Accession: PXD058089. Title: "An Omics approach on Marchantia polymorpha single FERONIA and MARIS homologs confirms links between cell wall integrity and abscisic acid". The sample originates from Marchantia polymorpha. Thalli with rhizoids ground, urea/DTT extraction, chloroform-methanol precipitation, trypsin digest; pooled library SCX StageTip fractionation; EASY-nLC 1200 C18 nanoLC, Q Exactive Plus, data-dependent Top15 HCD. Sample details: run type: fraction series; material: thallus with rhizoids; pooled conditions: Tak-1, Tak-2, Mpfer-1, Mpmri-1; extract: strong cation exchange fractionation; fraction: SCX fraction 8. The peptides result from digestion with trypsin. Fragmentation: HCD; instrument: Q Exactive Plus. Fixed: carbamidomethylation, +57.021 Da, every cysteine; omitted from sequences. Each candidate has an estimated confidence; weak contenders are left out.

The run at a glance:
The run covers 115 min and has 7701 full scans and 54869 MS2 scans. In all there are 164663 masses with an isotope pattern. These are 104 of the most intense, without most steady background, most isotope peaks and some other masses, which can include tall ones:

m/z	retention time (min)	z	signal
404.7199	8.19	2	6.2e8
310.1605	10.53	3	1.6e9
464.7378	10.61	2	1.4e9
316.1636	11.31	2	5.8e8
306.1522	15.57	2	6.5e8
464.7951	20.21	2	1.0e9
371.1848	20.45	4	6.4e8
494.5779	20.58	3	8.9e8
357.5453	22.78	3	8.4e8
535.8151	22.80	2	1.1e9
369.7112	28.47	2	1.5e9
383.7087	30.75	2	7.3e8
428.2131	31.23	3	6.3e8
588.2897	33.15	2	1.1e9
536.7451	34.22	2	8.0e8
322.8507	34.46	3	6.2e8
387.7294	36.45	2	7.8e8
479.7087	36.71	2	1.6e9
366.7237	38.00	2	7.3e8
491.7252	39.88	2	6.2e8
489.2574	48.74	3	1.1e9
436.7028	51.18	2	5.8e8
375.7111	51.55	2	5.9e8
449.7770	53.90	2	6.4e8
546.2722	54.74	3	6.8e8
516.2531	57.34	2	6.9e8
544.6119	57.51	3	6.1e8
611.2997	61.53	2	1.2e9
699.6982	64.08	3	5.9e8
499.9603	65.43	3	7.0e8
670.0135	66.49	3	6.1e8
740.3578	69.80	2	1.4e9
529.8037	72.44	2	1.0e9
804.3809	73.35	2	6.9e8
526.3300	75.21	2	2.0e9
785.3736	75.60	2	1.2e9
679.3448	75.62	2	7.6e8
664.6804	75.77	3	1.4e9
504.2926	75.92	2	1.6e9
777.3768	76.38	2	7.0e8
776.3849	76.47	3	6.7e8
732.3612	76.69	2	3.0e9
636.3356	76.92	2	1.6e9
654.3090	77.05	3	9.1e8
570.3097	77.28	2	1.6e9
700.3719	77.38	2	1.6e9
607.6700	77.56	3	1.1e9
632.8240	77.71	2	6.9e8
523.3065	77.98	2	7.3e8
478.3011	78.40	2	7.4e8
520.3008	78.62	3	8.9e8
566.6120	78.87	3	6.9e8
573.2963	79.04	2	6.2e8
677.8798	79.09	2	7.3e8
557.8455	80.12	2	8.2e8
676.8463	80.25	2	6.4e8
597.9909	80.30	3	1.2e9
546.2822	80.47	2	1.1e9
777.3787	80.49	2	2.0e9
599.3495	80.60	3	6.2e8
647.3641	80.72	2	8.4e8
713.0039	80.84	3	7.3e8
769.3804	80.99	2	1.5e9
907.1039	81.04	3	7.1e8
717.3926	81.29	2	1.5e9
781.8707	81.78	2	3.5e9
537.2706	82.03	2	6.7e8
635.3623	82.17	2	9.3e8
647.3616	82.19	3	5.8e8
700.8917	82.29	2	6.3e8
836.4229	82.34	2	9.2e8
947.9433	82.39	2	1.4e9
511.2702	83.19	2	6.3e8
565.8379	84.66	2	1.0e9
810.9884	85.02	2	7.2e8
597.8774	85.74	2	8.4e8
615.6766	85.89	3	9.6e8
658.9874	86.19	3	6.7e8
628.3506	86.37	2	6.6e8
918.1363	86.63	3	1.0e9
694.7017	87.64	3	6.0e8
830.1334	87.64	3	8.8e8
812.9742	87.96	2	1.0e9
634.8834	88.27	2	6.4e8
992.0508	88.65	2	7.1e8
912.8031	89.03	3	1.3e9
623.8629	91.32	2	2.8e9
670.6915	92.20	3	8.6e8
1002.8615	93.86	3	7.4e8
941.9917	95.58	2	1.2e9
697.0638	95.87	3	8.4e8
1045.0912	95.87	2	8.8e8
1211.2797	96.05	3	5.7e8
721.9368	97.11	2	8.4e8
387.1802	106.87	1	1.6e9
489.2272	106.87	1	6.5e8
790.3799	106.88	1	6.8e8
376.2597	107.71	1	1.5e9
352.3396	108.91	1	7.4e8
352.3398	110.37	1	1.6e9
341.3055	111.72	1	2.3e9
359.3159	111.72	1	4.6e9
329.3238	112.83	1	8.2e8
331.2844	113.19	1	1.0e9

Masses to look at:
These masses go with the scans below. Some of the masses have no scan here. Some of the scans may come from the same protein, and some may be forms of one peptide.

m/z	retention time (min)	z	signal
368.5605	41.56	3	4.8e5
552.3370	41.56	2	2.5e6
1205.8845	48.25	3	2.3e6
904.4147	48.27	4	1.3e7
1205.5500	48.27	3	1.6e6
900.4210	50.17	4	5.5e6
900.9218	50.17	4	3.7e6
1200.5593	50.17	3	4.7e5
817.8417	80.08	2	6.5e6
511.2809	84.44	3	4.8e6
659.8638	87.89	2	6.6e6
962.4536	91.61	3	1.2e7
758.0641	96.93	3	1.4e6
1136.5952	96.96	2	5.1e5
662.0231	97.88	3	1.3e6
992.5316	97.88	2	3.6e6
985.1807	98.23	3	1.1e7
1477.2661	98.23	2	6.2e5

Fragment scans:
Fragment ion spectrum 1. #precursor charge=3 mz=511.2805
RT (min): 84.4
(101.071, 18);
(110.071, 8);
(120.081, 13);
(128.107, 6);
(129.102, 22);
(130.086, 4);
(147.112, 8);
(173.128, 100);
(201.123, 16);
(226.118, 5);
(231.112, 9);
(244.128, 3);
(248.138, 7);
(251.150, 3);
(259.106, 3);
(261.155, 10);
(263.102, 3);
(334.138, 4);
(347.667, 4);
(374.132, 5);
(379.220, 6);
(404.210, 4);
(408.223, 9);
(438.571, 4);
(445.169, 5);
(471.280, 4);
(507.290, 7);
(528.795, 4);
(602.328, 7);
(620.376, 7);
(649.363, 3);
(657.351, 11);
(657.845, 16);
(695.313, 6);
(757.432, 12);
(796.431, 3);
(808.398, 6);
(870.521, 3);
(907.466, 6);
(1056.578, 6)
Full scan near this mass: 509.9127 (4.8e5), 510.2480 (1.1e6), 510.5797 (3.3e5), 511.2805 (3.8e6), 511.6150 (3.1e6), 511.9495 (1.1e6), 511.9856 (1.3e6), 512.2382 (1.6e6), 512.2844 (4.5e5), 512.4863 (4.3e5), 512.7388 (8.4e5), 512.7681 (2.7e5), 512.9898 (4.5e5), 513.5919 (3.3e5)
Identified fragments: imm. Q at 101.071, imm. H at 110.071, imm. F at 120.081, y1-18 at 129.102, y1-17 at 130.086, y1 at 147.112, a2 at 173.128, b2 at 201.123, y2-17 at 244.128, int IH at 251.150, y2 at 261.155, int FD at 263.102, int FDA at 334.138, y6^2 at 379.220, y3 at 408.223, y8^2 at 471.280, y4 at 507.290, y9^2 at 528.795, y10^2 at 602.328, y5 at 620.376, y11-18^2 at 657.351, y11-17^2 at 657.845, y6 at 757.432, y7 at 870.521, y9 at 1056.578
Match: TVQFDAIHLVFNK (near certain, 99%)
From: ATP synthase subunit gamma, mitochondrial (Mp_7g05150, A0AAF6BWB4)

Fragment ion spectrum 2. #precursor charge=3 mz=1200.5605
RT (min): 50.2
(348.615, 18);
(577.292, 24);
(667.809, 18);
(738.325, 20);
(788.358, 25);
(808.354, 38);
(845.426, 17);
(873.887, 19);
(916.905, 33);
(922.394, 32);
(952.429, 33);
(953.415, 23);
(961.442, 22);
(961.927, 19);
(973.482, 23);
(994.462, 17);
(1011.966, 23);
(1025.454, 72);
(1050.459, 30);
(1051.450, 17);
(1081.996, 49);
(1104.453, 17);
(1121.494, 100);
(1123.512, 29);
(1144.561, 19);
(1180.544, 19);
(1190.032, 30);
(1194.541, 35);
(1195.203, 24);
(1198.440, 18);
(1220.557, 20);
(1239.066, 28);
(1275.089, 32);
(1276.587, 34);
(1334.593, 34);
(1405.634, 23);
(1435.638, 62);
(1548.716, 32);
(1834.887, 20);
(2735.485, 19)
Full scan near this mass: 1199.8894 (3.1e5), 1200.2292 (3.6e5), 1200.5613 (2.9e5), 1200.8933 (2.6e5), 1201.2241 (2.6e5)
Identified fragments: y5 at 577.292, y12^2 at 667.809, b15^2 at 788.358, y7 at 808.354, b7 at 845.426, b17-17^2 at 873.887, b18-18^2 at 916.905, y8 at 922.394, b19-18^2 at 952.429, b19^2 at 961.442, b8 at 973.482, y19^2 at 1011.966, b20^2 at 1025.454, y9 at 1050.459, b21^2 at 1081.996, y10-17 at 1104.453, y10 at 1121.494, b22-18^2 at 1123.512, b23-18^2 at 1180.544, y11 at 1220.557, b24^2 at 1239.066, b11 at 1276.587, y12 at 1334.593, y13 at 1435.638, y14 at 1548.716, y17 at 1834.887
Match: TIQHEHVQSTDGAGNSTSAQITNVAQNACSNQTK picked at isotope +2 (very likely, 90%)
From: tryptophan--tRNA ligase (AXG93_4456s1010, A0A176VQQ9)

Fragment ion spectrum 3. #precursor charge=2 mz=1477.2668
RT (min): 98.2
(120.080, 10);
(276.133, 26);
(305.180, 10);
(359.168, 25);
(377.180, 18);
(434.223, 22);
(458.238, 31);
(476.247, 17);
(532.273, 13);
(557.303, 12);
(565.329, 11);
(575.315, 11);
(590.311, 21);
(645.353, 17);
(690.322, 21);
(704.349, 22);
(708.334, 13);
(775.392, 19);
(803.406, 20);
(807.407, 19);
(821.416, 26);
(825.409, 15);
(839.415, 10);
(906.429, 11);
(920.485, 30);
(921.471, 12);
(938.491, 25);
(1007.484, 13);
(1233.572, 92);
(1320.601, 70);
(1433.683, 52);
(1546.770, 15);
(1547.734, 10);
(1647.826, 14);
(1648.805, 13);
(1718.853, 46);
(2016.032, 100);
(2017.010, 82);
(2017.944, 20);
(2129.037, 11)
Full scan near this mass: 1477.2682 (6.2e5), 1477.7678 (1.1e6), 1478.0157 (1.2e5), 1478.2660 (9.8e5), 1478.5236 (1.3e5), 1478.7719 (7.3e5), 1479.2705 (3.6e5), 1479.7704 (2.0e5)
Identified fragments: imm. F at 120.080, b2 at 276.133, y3 at 305.180, b3-18 at 359.168, b3 at 377.180, y4 at 434.223, b4-18 at 458.238, b4 at 476.247, b5-18 at 557.303, b5 at 575.315, y6 at 590.311, y7 at 704.349, y14-18^2 at 708.334, y8 at 775.392, b7 at 825.409, y9 at 906.429, b8-18 at 920.485, b8-17 at 921.471, b8 at 938.491, y10 at 1007.484, y12 at 1233.572, y13 at 1320.601, y14 at 1433.683, y15 at 1546.770, y16 at 1647.826, y17 at 1718.853, y20 at 2016.032
Match: FQTVVSYLPTVATILSPETMANGVETGK (near certain, 99%)
From: ATP synthase subunit gamma, mitochondrial (Mp_7g05150, A0AAF6BWB4)

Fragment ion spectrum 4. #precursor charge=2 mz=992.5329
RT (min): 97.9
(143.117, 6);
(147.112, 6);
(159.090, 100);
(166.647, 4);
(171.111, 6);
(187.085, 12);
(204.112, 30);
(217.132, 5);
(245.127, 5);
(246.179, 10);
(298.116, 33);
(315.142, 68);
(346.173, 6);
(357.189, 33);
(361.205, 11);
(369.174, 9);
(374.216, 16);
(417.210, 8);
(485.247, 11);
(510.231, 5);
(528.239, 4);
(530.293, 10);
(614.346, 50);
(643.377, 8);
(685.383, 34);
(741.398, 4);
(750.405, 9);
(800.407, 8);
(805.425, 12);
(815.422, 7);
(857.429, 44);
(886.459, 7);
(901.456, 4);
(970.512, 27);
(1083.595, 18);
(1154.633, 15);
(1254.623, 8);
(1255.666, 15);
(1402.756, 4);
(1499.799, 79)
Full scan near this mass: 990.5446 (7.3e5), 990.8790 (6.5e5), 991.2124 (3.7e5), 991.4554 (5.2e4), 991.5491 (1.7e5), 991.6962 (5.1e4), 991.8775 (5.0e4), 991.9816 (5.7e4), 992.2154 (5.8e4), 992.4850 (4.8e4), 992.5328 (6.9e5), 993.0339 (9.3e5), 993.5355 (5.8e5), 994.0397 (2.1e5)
Identified fragments: a2 at 143.117, y1 at 147.112, imm. W at 159.090, b2 at 171.111, int PF-28 at 217.132, int PF at 245.127, y2 at 246.179, int WQ at 315.142, int PFT at 346.173, b3 at 357.189, y3 at 361.205, int PGVD at 369.174, int PFTA at 417.210, b4 at 485.247, int PFTAL at 530.293, y6 at 614.346, int PFTALL at 643.377, y7 at 685.383, y15-18^2 at 741.398, y15^2 at 750.405, y8 at 800.407, y16-18^2 at 805.425, y9 at 857.429, b8 at 901.456, y10 at 970.512, y11 at 1083.595, y12 at 1154.633, y14 at 1402.756, y15 at 1499.799
Match: GLWQPFTALLGDAPGVDVK (near certain, 99%)
From: ATP synthase subunit gamma, mitochondrial (Mp_7g05150, A0AAF6BWB4)

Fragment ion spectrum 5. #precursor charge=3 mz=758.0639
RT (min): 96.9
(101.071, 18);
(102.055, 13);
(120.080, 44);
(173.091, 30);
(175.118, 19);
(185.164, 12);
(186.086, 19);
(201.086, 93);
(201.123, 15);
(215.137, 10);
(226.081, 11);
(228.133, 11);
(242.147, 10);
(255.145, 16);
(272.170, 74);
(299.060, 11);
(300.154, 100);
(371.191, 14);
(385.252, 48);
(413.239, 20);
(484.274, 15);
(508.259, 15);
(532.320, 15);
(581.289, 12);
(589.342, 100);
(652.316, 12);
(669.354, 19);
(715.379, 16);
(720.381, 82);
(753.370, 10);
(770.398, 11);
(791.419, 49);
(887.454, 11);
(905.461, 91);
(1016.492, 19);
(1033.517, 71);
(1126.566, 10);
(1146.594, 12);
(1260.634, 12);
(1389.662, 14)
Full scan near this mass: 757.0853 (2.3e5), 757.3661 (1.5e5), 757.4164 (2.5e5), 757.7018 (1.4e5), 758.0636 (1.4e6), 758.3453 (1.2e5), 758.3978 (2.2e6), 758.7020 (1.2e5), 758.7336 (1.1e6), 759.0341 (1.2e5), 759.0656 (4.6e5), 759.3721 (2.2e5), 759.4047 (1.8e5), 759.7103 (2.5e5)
Identified fragments: imm. Q at 101.071, imm. E at 102.055, imm. F at 120.080, a2 at 173.091, y1 at 175.118, int AN at 186.086, b2 at 201.086, int TL at 215.137, int NI at 228.133, int IQ at 242.147, y2-17 at 255.145, y2 at 272.170, b3 at 300.154, y3 at 385.252, b4 at 413.239, b5 at 484.274, y4 at 532.320, b6-17 at 581.289, y5 at 589.342, b7 at 669.354, y6 at 720.381, b8-17 at 753.370, b8 at 770.398, y7 at 791.419, y8 at 905.461, y9-17 at 1016.492, y9 at 1033.517, b11 at 1126.566, y10 at 1146.594, y11 at 1260.634
Match: AEVIANATLENIQNAMGFLPR (near certain, 99%)
From: tryptophan--tRNA ligase (AXG93_4456s1010, A0A176VQQ9)

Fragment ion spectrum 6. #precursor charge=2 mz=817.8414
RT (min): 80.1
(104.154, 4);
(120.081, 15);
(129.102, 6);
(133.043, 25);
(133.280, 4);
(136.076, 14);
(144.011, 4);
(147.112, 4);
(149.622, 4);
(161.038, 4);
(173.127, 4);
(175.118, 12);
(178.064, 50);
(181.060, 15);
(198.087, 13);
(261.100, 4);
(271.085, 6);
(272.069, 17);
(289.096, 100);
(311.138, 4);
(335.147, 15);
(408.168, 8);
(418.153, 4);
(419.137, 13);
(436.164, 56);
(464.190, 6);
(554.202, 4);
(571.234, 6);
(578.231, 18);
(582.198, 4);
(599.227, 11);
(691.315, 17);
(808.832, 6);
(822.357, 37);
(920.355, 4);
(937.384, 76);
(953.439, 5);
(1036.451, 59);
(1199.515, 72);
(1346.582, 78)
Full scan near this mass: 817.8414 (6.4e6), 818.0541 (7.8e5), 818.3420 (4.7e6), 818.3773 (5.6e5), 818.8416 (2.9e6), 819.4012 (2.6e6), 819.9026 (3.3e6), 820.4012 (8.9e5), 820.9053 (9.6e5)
Identified fragments: imm. F at 120.081, a1 at 133.043, imm. Y at 136.076, y1 at 175.118, a2 at 261.100, b2-18 at 271.085, b2-17 at 272.069, b2 at 289.096, int FY at 311.138, y2 at 335.147, a3 at 408.168, b3-18 at 418.153, b3-17 at 419.137, b3 at 436.164, y3 at 464.190, a4 at 571.234, y4 at 578.231, b4-17 at 582.198, b4 at 599.227, y5 at 691.315, parent-18^2 at 808.832, y6 at 822.357, y7-17 at 920.355, y7 at 937.384, y8 at 1036.451, y9 at 1199.515, y10 at 1346.582
Match: CQFYVDMLNECR (near certain, 99%)
From: tryptophan--tRNA ligase (AXG93_4456s1010, A0A176VQQ9)

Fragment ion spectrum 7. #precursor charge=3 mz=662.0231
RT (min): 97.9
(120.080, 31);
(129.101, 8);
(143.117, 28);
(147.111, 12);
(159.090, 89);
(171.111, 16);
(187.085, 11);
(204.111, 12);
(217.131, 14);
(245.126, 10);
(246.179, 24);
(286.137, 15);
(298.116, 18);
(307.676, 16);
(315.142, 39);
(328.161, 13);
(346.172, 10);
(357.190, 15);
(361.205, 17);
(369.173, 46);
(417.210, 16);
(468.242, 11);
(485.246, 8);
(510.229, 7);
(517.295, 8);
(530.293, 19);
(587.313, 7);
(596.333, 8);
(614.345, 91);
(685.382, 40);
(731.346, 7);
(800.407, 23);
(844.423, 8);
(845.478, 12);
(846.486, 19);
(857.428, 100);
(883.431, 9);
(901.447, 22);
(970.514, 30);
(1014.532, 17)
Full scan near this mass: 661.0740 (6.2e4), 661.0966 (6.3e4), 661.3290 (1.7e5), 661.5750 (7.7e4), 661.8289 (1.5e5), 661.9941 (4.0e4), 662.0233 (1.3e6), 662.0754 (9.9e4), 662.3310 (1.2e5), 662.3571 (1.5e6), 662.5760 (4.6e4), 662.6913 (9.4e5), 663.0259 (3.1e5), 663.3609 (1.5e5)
The same neutral mass as scan 4, in a different charge state and at about the same time. Shared peaks include scan 4's y1, y2, y3, y6, y7, y8, y9 and y10.
Identified fragments: imm. F at 120.080, y1-18 at 129.101, a2 at 143.117, y1 at 147.111, imm. W at 159.090, b2 at 171.111, int PF-28 at 217.131, int PF at 245.126, y2 at 246.179, int LGD at 286.137, y6^2 at 307.676, int WQ at 315.142, int PFT-18 at 328.161, int PFT at 346.172, b3 at 357.190, y3 at 361.205, int PGVD at 369.173, int PFTA at 417.210, int PGVDV at 468.242, b4 at 485.246, y5 at 517.295, int PFTAL at 530.293, y6-18 at 596.333, y6 at 614.345, y7 at 685.382, y8 at 800.407, y9 at 857.428, b8-18 at 883.431, b8 at 901.447, y10 at 970.514, b9 at 1014.532
Match: GLWQPFTALLGDAPGVDVK (near certain, 99%)
From: ATP synthase subunit gamma, mitochondrial (Mp_7g05150, A0AAF6BWB4)

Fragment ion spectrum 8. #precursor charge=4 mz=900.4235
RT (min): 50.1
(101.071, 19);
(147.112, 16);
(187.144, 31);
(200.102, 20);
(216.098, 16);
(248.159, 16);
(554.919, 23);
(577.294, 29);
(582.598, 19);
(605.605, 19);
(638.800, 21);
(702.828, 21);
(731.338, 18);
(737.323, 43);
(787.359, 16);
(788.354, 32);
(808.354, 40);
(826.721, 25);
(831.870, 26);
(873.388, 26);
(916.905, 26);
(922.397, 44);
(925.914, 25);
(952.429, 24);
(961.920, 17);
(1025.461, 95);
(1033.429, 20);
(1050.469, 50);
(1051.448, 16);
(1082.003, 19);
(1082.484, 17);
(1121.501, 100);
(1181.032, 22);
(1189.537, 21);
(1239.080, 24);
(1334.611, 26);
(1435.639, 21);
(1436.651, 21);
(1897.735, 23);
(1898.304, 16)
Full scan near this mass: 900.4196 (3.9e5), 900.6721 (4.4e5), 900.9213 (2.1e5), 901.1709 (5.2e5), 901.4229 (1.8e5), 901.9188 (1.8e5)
Identified fragments: imm. Q at 101.071, y1 at 147.112, a2 at 187.144, int AQ at 200.102, int QS at 216.098, y2 at 248.159, b16^3 at 554.919, y5 at 577.294, b11^2 at 638.800, b13^2 at 702.828, b14^2 at 731.338, y6 at 737.323, b15^2 at 788.354, y7 at 808.354, b16^2 at 831.870, b17-18^2 at 873.388, b18-18^2 at 916.905, y8 at 922.397, b18^2 at 925.914, b19-18^2 at 952.429, b20^2 at 1025.461, y9-17 at 1033.429, y9 at 1050.469, b21^2 at 1082.003, y10 at 1121.501, b23-17^2 at 1181.032, b23^2 at 1189.537, b24^2 at 1239.080, y12 at 1334.611, y13 at 1435.639, y13+i at 1436.651
Match: TIQHEHVQSTDGAGNSTSAQITNVAQNACSNQTK picked at isotope +1 (near certain, 99%)
From: tryptophan--tRNA ligase (AXG93_4456s1010, A0A176VQQ9)

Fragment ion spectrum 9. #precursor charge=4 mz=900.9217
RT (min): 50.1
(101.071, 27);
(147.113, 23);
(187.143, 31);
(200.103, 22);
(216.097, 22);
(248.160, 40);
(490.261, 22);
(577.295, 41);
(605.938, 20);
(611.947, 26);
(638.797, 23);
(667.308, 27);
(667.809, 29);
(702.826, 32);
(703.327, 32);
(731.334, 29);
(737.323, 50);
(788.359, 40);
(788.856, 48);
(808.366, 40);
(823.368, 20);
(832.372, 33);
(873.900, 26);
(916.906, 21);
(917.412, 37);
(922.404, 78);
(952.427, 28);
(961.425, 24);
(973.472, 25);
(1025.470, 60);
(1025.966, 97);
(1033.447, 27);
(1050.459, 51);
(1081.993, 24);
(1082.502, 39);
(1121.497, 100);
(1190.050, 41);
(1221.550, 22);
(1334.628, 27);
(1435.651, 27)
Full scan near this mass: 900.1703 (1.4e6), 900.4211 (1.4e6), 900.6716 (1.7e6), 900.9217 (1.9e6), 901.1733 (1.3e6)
Identified fragments: imm. Q at 101.071, y1 at 147.113, a2 at 187.143, int AQ at 200.103, int QS at 216.097, y2 at 248.160, y4 at 490.261, y5 at 577.295, b11^2 at 638.797, b12^2 at 667.308, y12^2 at 667.809, b13^2 at 702.826, b13^2+i at 703.327, b14^2 at 731.334, y6 at 737.323, b15^2 at 788.359, b15^2+i at 788.856, y7 at 808.366, b16-17^2 at 823.368, b18-18^2 at 916.906, b18-17^2 at 917.412, y8 at 922.404, b19-18^2 at 952.427, b19^2 at 961.425, b8 at 973.472, b20^2 at 1025.470, b20^2+i at 1025.966, y9 at 1050.459, b21^2 at 1081.993, b21^2+i at 1082.502, y10 at 1121.497, y13 at 1435.651
Match: TIQHEHVQSTDGAGNSTSAQITNVAQNACSNQTK picked at isotope +3 (very likely, 90%)
From: tryptophan--tRNA ligase (AXG93_4456s1010, A0A176VQQ9)

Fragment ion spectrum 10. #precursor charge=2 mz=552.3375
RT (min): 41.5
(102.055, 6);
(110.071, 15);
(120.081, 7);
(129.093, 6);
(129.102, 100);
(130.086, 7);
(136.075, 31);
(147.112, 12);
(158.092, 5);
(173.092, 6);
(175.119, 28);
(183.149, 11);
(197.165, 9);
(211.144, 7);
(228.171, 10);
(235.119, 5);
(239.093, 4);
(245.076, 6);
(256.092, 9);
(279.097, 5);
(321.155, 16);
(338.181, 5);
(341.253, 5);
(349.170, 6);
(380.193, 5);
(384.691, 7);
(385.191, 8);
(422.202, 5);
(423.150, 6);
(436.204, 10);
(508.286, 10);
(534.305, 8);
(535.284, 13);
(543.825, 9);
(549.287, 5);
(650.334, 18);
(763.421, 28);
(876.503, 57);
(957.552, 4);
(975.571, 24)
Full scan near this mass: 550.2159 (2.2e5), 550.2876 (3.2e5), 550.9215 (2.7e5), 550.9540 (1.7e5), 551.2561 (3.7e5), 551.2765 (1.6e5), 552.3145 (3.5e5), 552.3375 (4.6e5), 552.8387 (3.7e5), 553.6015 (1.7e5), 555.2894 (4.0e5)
Identified fragments: y1-18 at 129.102, y1-17 at 130.086, y1 at 147.112, b2-17 at 211.144, b2 at 228.171, b3 at 341.253, y3 at 349.170, y4 at 436.204, parent-17^2 at 543.825, y5 at 549.287, y6 at 650.334, y7 at 763.421, y8 at 876.503, b9 at 957.552, y9 at 975.571
Match: KVILTLSSDK (near certain, 99%)
From: ATP synthase subunit gamma, mitochondrial (Mp_7g05150, A0AAF6BWB4)

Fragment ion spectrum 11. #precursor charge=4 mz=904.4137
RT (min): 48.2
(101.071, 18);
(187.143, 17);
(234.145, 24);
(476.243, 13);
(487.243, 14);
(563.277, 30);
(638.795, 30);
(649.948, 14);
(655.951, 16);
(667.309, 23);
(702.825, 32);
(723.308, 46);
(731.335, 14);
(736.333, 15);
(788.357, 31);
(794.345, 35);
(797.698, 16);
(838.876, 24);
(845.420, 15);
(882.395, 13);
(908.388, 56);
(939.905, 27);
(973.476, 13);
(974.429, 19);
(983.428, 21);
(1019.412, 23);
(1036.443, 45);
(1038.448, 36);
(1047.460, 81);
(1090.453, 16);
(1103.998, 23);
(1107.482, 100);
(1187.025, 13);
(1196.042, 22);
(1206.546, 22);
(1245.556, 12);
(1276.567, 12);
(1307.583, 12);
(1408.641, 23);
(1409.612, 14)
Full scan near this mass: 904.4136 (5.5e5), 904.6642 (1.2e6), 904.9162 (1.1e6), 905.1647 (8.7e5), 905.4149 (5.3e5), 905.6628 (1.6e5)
Identified fragments: imm. Q at 101.071, a2 at 187.143, y2 at 234.145, y4 at 476.243, b8^2 at 487.243, y5 at 563.277, b11^2 at 638.795, b19^3 at 655.951, b12^2 at 667.309, b13^2 at 702.825, y6 at 723.308, b14^2 at 731.335, b21^3 at 736.333, b15^2 at 788.357, y7 at 794.345, b16^2 at 838.876, b7 at 845.420, b17^2 at 882.395, y8 at 908.388, b18^2 at 939.905, b8 at 973.476, b19-18^2 at 974.429, b19^2 at 983.428, y9-17 at 1019.412, y9 at 1036.443, b20-18^2 at 1038.448, b20^2 at 1047.460, y10-17 at 1090.453, b21^2 at 1103.998, y10 at 1107.482, b23-18^2 at 1196.042, y11 at 1206.546, b24-18^2 at 1245.556, b11 at 1276.567, y12 at 1307.583, y13 at 1408.641
Match: TIQHEHVQTSDGAGNTSDSQITTVAQNACSNQSK (near certain, 99%)
From: a variant or close relative of tryptophan--tRNA ligase (AXG93_4456s1010, A0A176VQQ9)

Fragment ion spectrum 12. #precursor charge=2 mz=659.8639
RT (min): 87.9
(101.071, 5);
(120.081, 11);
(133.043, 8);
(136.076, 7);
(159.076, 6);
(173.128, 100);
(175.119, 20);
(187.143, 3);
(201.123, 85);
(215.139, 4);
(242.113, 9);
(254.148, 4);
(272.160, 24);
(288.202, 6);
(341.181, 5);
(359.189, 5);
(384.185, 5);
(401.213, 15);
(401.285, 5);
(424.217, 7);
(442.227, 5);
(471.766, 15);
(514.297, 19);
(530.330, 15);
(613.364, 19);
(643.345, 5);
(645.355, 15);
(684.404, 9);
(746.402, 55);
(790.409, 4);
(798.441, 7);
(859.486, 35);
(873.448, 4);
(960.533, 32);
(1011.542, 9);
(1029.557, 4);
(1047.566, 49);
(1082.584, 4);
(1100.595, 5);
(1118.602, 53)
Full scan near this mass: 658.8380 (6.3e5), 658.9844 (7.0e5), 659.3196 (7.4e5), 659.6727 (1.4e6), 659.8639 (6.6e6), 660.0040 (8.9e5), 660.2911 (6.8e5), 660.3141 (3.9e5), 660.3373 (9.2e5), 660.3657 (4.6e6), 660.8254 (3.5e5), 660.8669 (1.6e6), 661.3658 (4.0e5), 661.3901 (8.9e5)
Identified fragments: int AS at 159.076, a2 at 173.128, y1 at 175.119, int TL-28 at 187.143, b2 at 201.123, int TL at 215.139, b3-18 at 254.148, b3 at 272.160, y2 at 288.202, b4-18 at 341.181, b4 at 359.189, y3 at 401.285, b5-18 at 442.227, y8-18^2 at 471.766, y4 at 530.330, y5 at 645.355, y6 at 746.402, y7 at 859.486, y8 at 960.533, y9-18 at 1029.557, y9 at 1047.566, y10-18 at 1100.595, y10 at 1118.602
Match: SLASTLTDEILR (near certain, 99%)
From: ATP synthase subunit gamma, mitochondrial (Mp_7g05150, A0AAF6BWB4)

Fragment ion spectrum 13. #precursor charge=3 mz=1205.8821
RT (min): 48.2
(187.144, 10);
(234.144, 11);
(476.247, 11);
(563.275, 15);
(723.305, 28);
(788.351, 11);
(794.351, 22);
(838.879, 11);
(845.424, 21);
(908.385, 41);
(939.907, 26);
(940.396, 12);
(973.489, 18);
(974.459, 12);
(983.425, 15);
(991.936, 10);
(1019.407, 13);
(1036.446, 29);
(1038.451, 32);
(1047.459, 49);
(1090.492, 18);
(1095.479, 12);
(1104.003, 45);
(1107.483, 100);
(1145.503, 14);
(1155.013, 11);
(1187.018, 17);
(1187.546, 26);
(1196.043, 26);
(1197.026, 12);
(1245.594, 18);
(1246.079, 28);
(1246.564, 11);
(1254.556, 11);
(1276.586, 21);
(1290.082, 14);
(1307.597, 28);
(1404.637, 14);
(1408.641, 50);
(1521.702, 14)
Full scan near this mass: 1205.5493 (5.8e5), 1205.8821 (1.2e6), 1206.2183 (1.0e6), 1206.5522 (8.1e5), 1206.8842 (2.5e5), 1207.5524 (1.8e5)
Identified fragments: a2 at 187.144, y2 at 234.144, y4 at 476.247, y5 at 563.275, y6 at 723.305, b15^2 at 788.351, y7 at 794.351, b16^2 at 838.879, b7 at 845.424, y8 at 908.385, b18^2 at 939.907, b8 at 973.489, b19^2 at 983.425, y9-17 at 1019.407, y9 at 1036.446, b20-18^2 at 1038.451, b20^2 at 1047.459, b21-17^2 at 1095.479, b21^2 at 1104.003, y10 at 1107.483, b22-18^2 at 1145.503, b23-18^2 at 1196.043, b24-18^2 at 1245.594, b24-17^2 at 1246.079, b11 at 1276.586, b25^2 at 1290.082, y12 at 1307.597, b13 at 1404.637, y13 at 1408.641
Match: TIQHEHVQTSDGAGNTSDSQITTVAQNACSNQSK picked at isotope +1 (near certain, 99%)
From: a variant or close relative of tryptophan--tRNA ligase (AXG93_4456s1010, A0A176VQQ9)

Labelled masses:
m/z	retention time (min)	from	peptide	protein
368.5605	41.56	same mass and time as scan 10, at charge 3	KVILTLSSDK	ATP synthase subunit gamma, mitochondrial (A0AAF6BWB4)
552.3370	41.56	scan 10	KVILTLSSDK	ATP synthase subunit gamma, mitochondrial (A0AAF6BWB4)
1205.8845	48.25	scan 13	TIQHEHVQTSDGAGNTSDSQITTVAQNACSNQSK picked at isotope +1	a variant or close relative of tryptophan--tRNA ligase (A0A176VQQ9)
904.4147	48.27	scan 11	TIQHEHVQTSDGAGNTSDSQITTVAQNACSNQSK	a variant or close relative of tryptophan--tRNA ligase (A0A176VQQ9)
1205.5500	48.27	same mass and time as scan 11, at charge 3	TIQHEHVQTSDGAGNTSDSQITTVAQNACSNQSK	a variant or close relative of tryptophan--tRNA ligase (A0A176VQQ9)
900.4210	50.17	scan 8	TIQHEHVQSTDGAGNSTSAQITNVAQNACSNQTK picked at isotope +1	tryptophan--tRNA ligase (A0A176VQQ9)
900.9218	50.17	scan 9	TIQHEHVQSTDGAGNSTSAQITNVAQNACSNQTK picked at isotope +3	tryptophan--tRNA ligase (A0A176VQQ9)
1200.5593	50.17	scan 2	TIQHEHVQSTDGAGNSTSAQITNVAQNACSNQTK picked at isotope +2	tryptophan--tRNA ligase (A0A176VQQ9)
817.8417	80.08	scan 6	CQFYVDMLNECR	tryptophan--tRNA ligase (A0A176VQQ9)
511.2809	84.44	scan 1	TVQFDAIHLVFNK	ATP synthase subunit gamma, mitochondrial (A0AAF6BWB4)
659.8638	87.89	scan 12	SLASTLTDEILR	ATP synthase subunit gamma, mitochondrial (A0AAF6BWB4)
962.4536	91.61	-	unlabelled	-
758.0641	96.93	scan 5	AEVIANATLENIQNAMGFLPR	tryptophan--tRNA ligase (A0A176VQQ9)
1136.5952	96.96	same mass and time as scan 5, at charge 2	AEVIANATLENIQNAMGFLPR	tryptophan--tRNA ligase (A0A176VQQ9)
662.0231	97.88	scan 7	GLWQPFTALLGDAPGVDVK	ATP synthase subunit gamma, mitochondrial (A0AAF6BWB4)
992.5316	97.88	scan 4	GLWQPFTALLGDAPGVDVK	ATP synthase subunit gamma, mitochondrial (A0AAF6BWB4)
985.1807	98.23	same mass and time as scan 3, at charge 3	FQTVVSYLPTVATILSPETMANGVETGK	ATP synthase subunit gamma, mitochondrial (A0AAF6BWB4)
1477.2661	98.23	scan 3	FQTVVSYLPTVATILSPETMANGVETGK	ATP synthase subunit gamma, mitochondrial (A0AAF6BWB4)

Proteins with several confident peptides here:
- Scans 1, 3, 4, 7, 10 and 12: 5 peptides of ATP synthase subunit gamma, mitochondrial (Mp_7g05150, A0AAF6BWB4). These scans cover residues 92-110, 112-121 and 187-239 of its 332 residues.
- Scans 2, 5, 6, 8, 9, 11 and 13: 4 peptides of tryptophan--tRNA ligase (AXG93_4456s1010, A0A176VQQ9) or of its close relatives.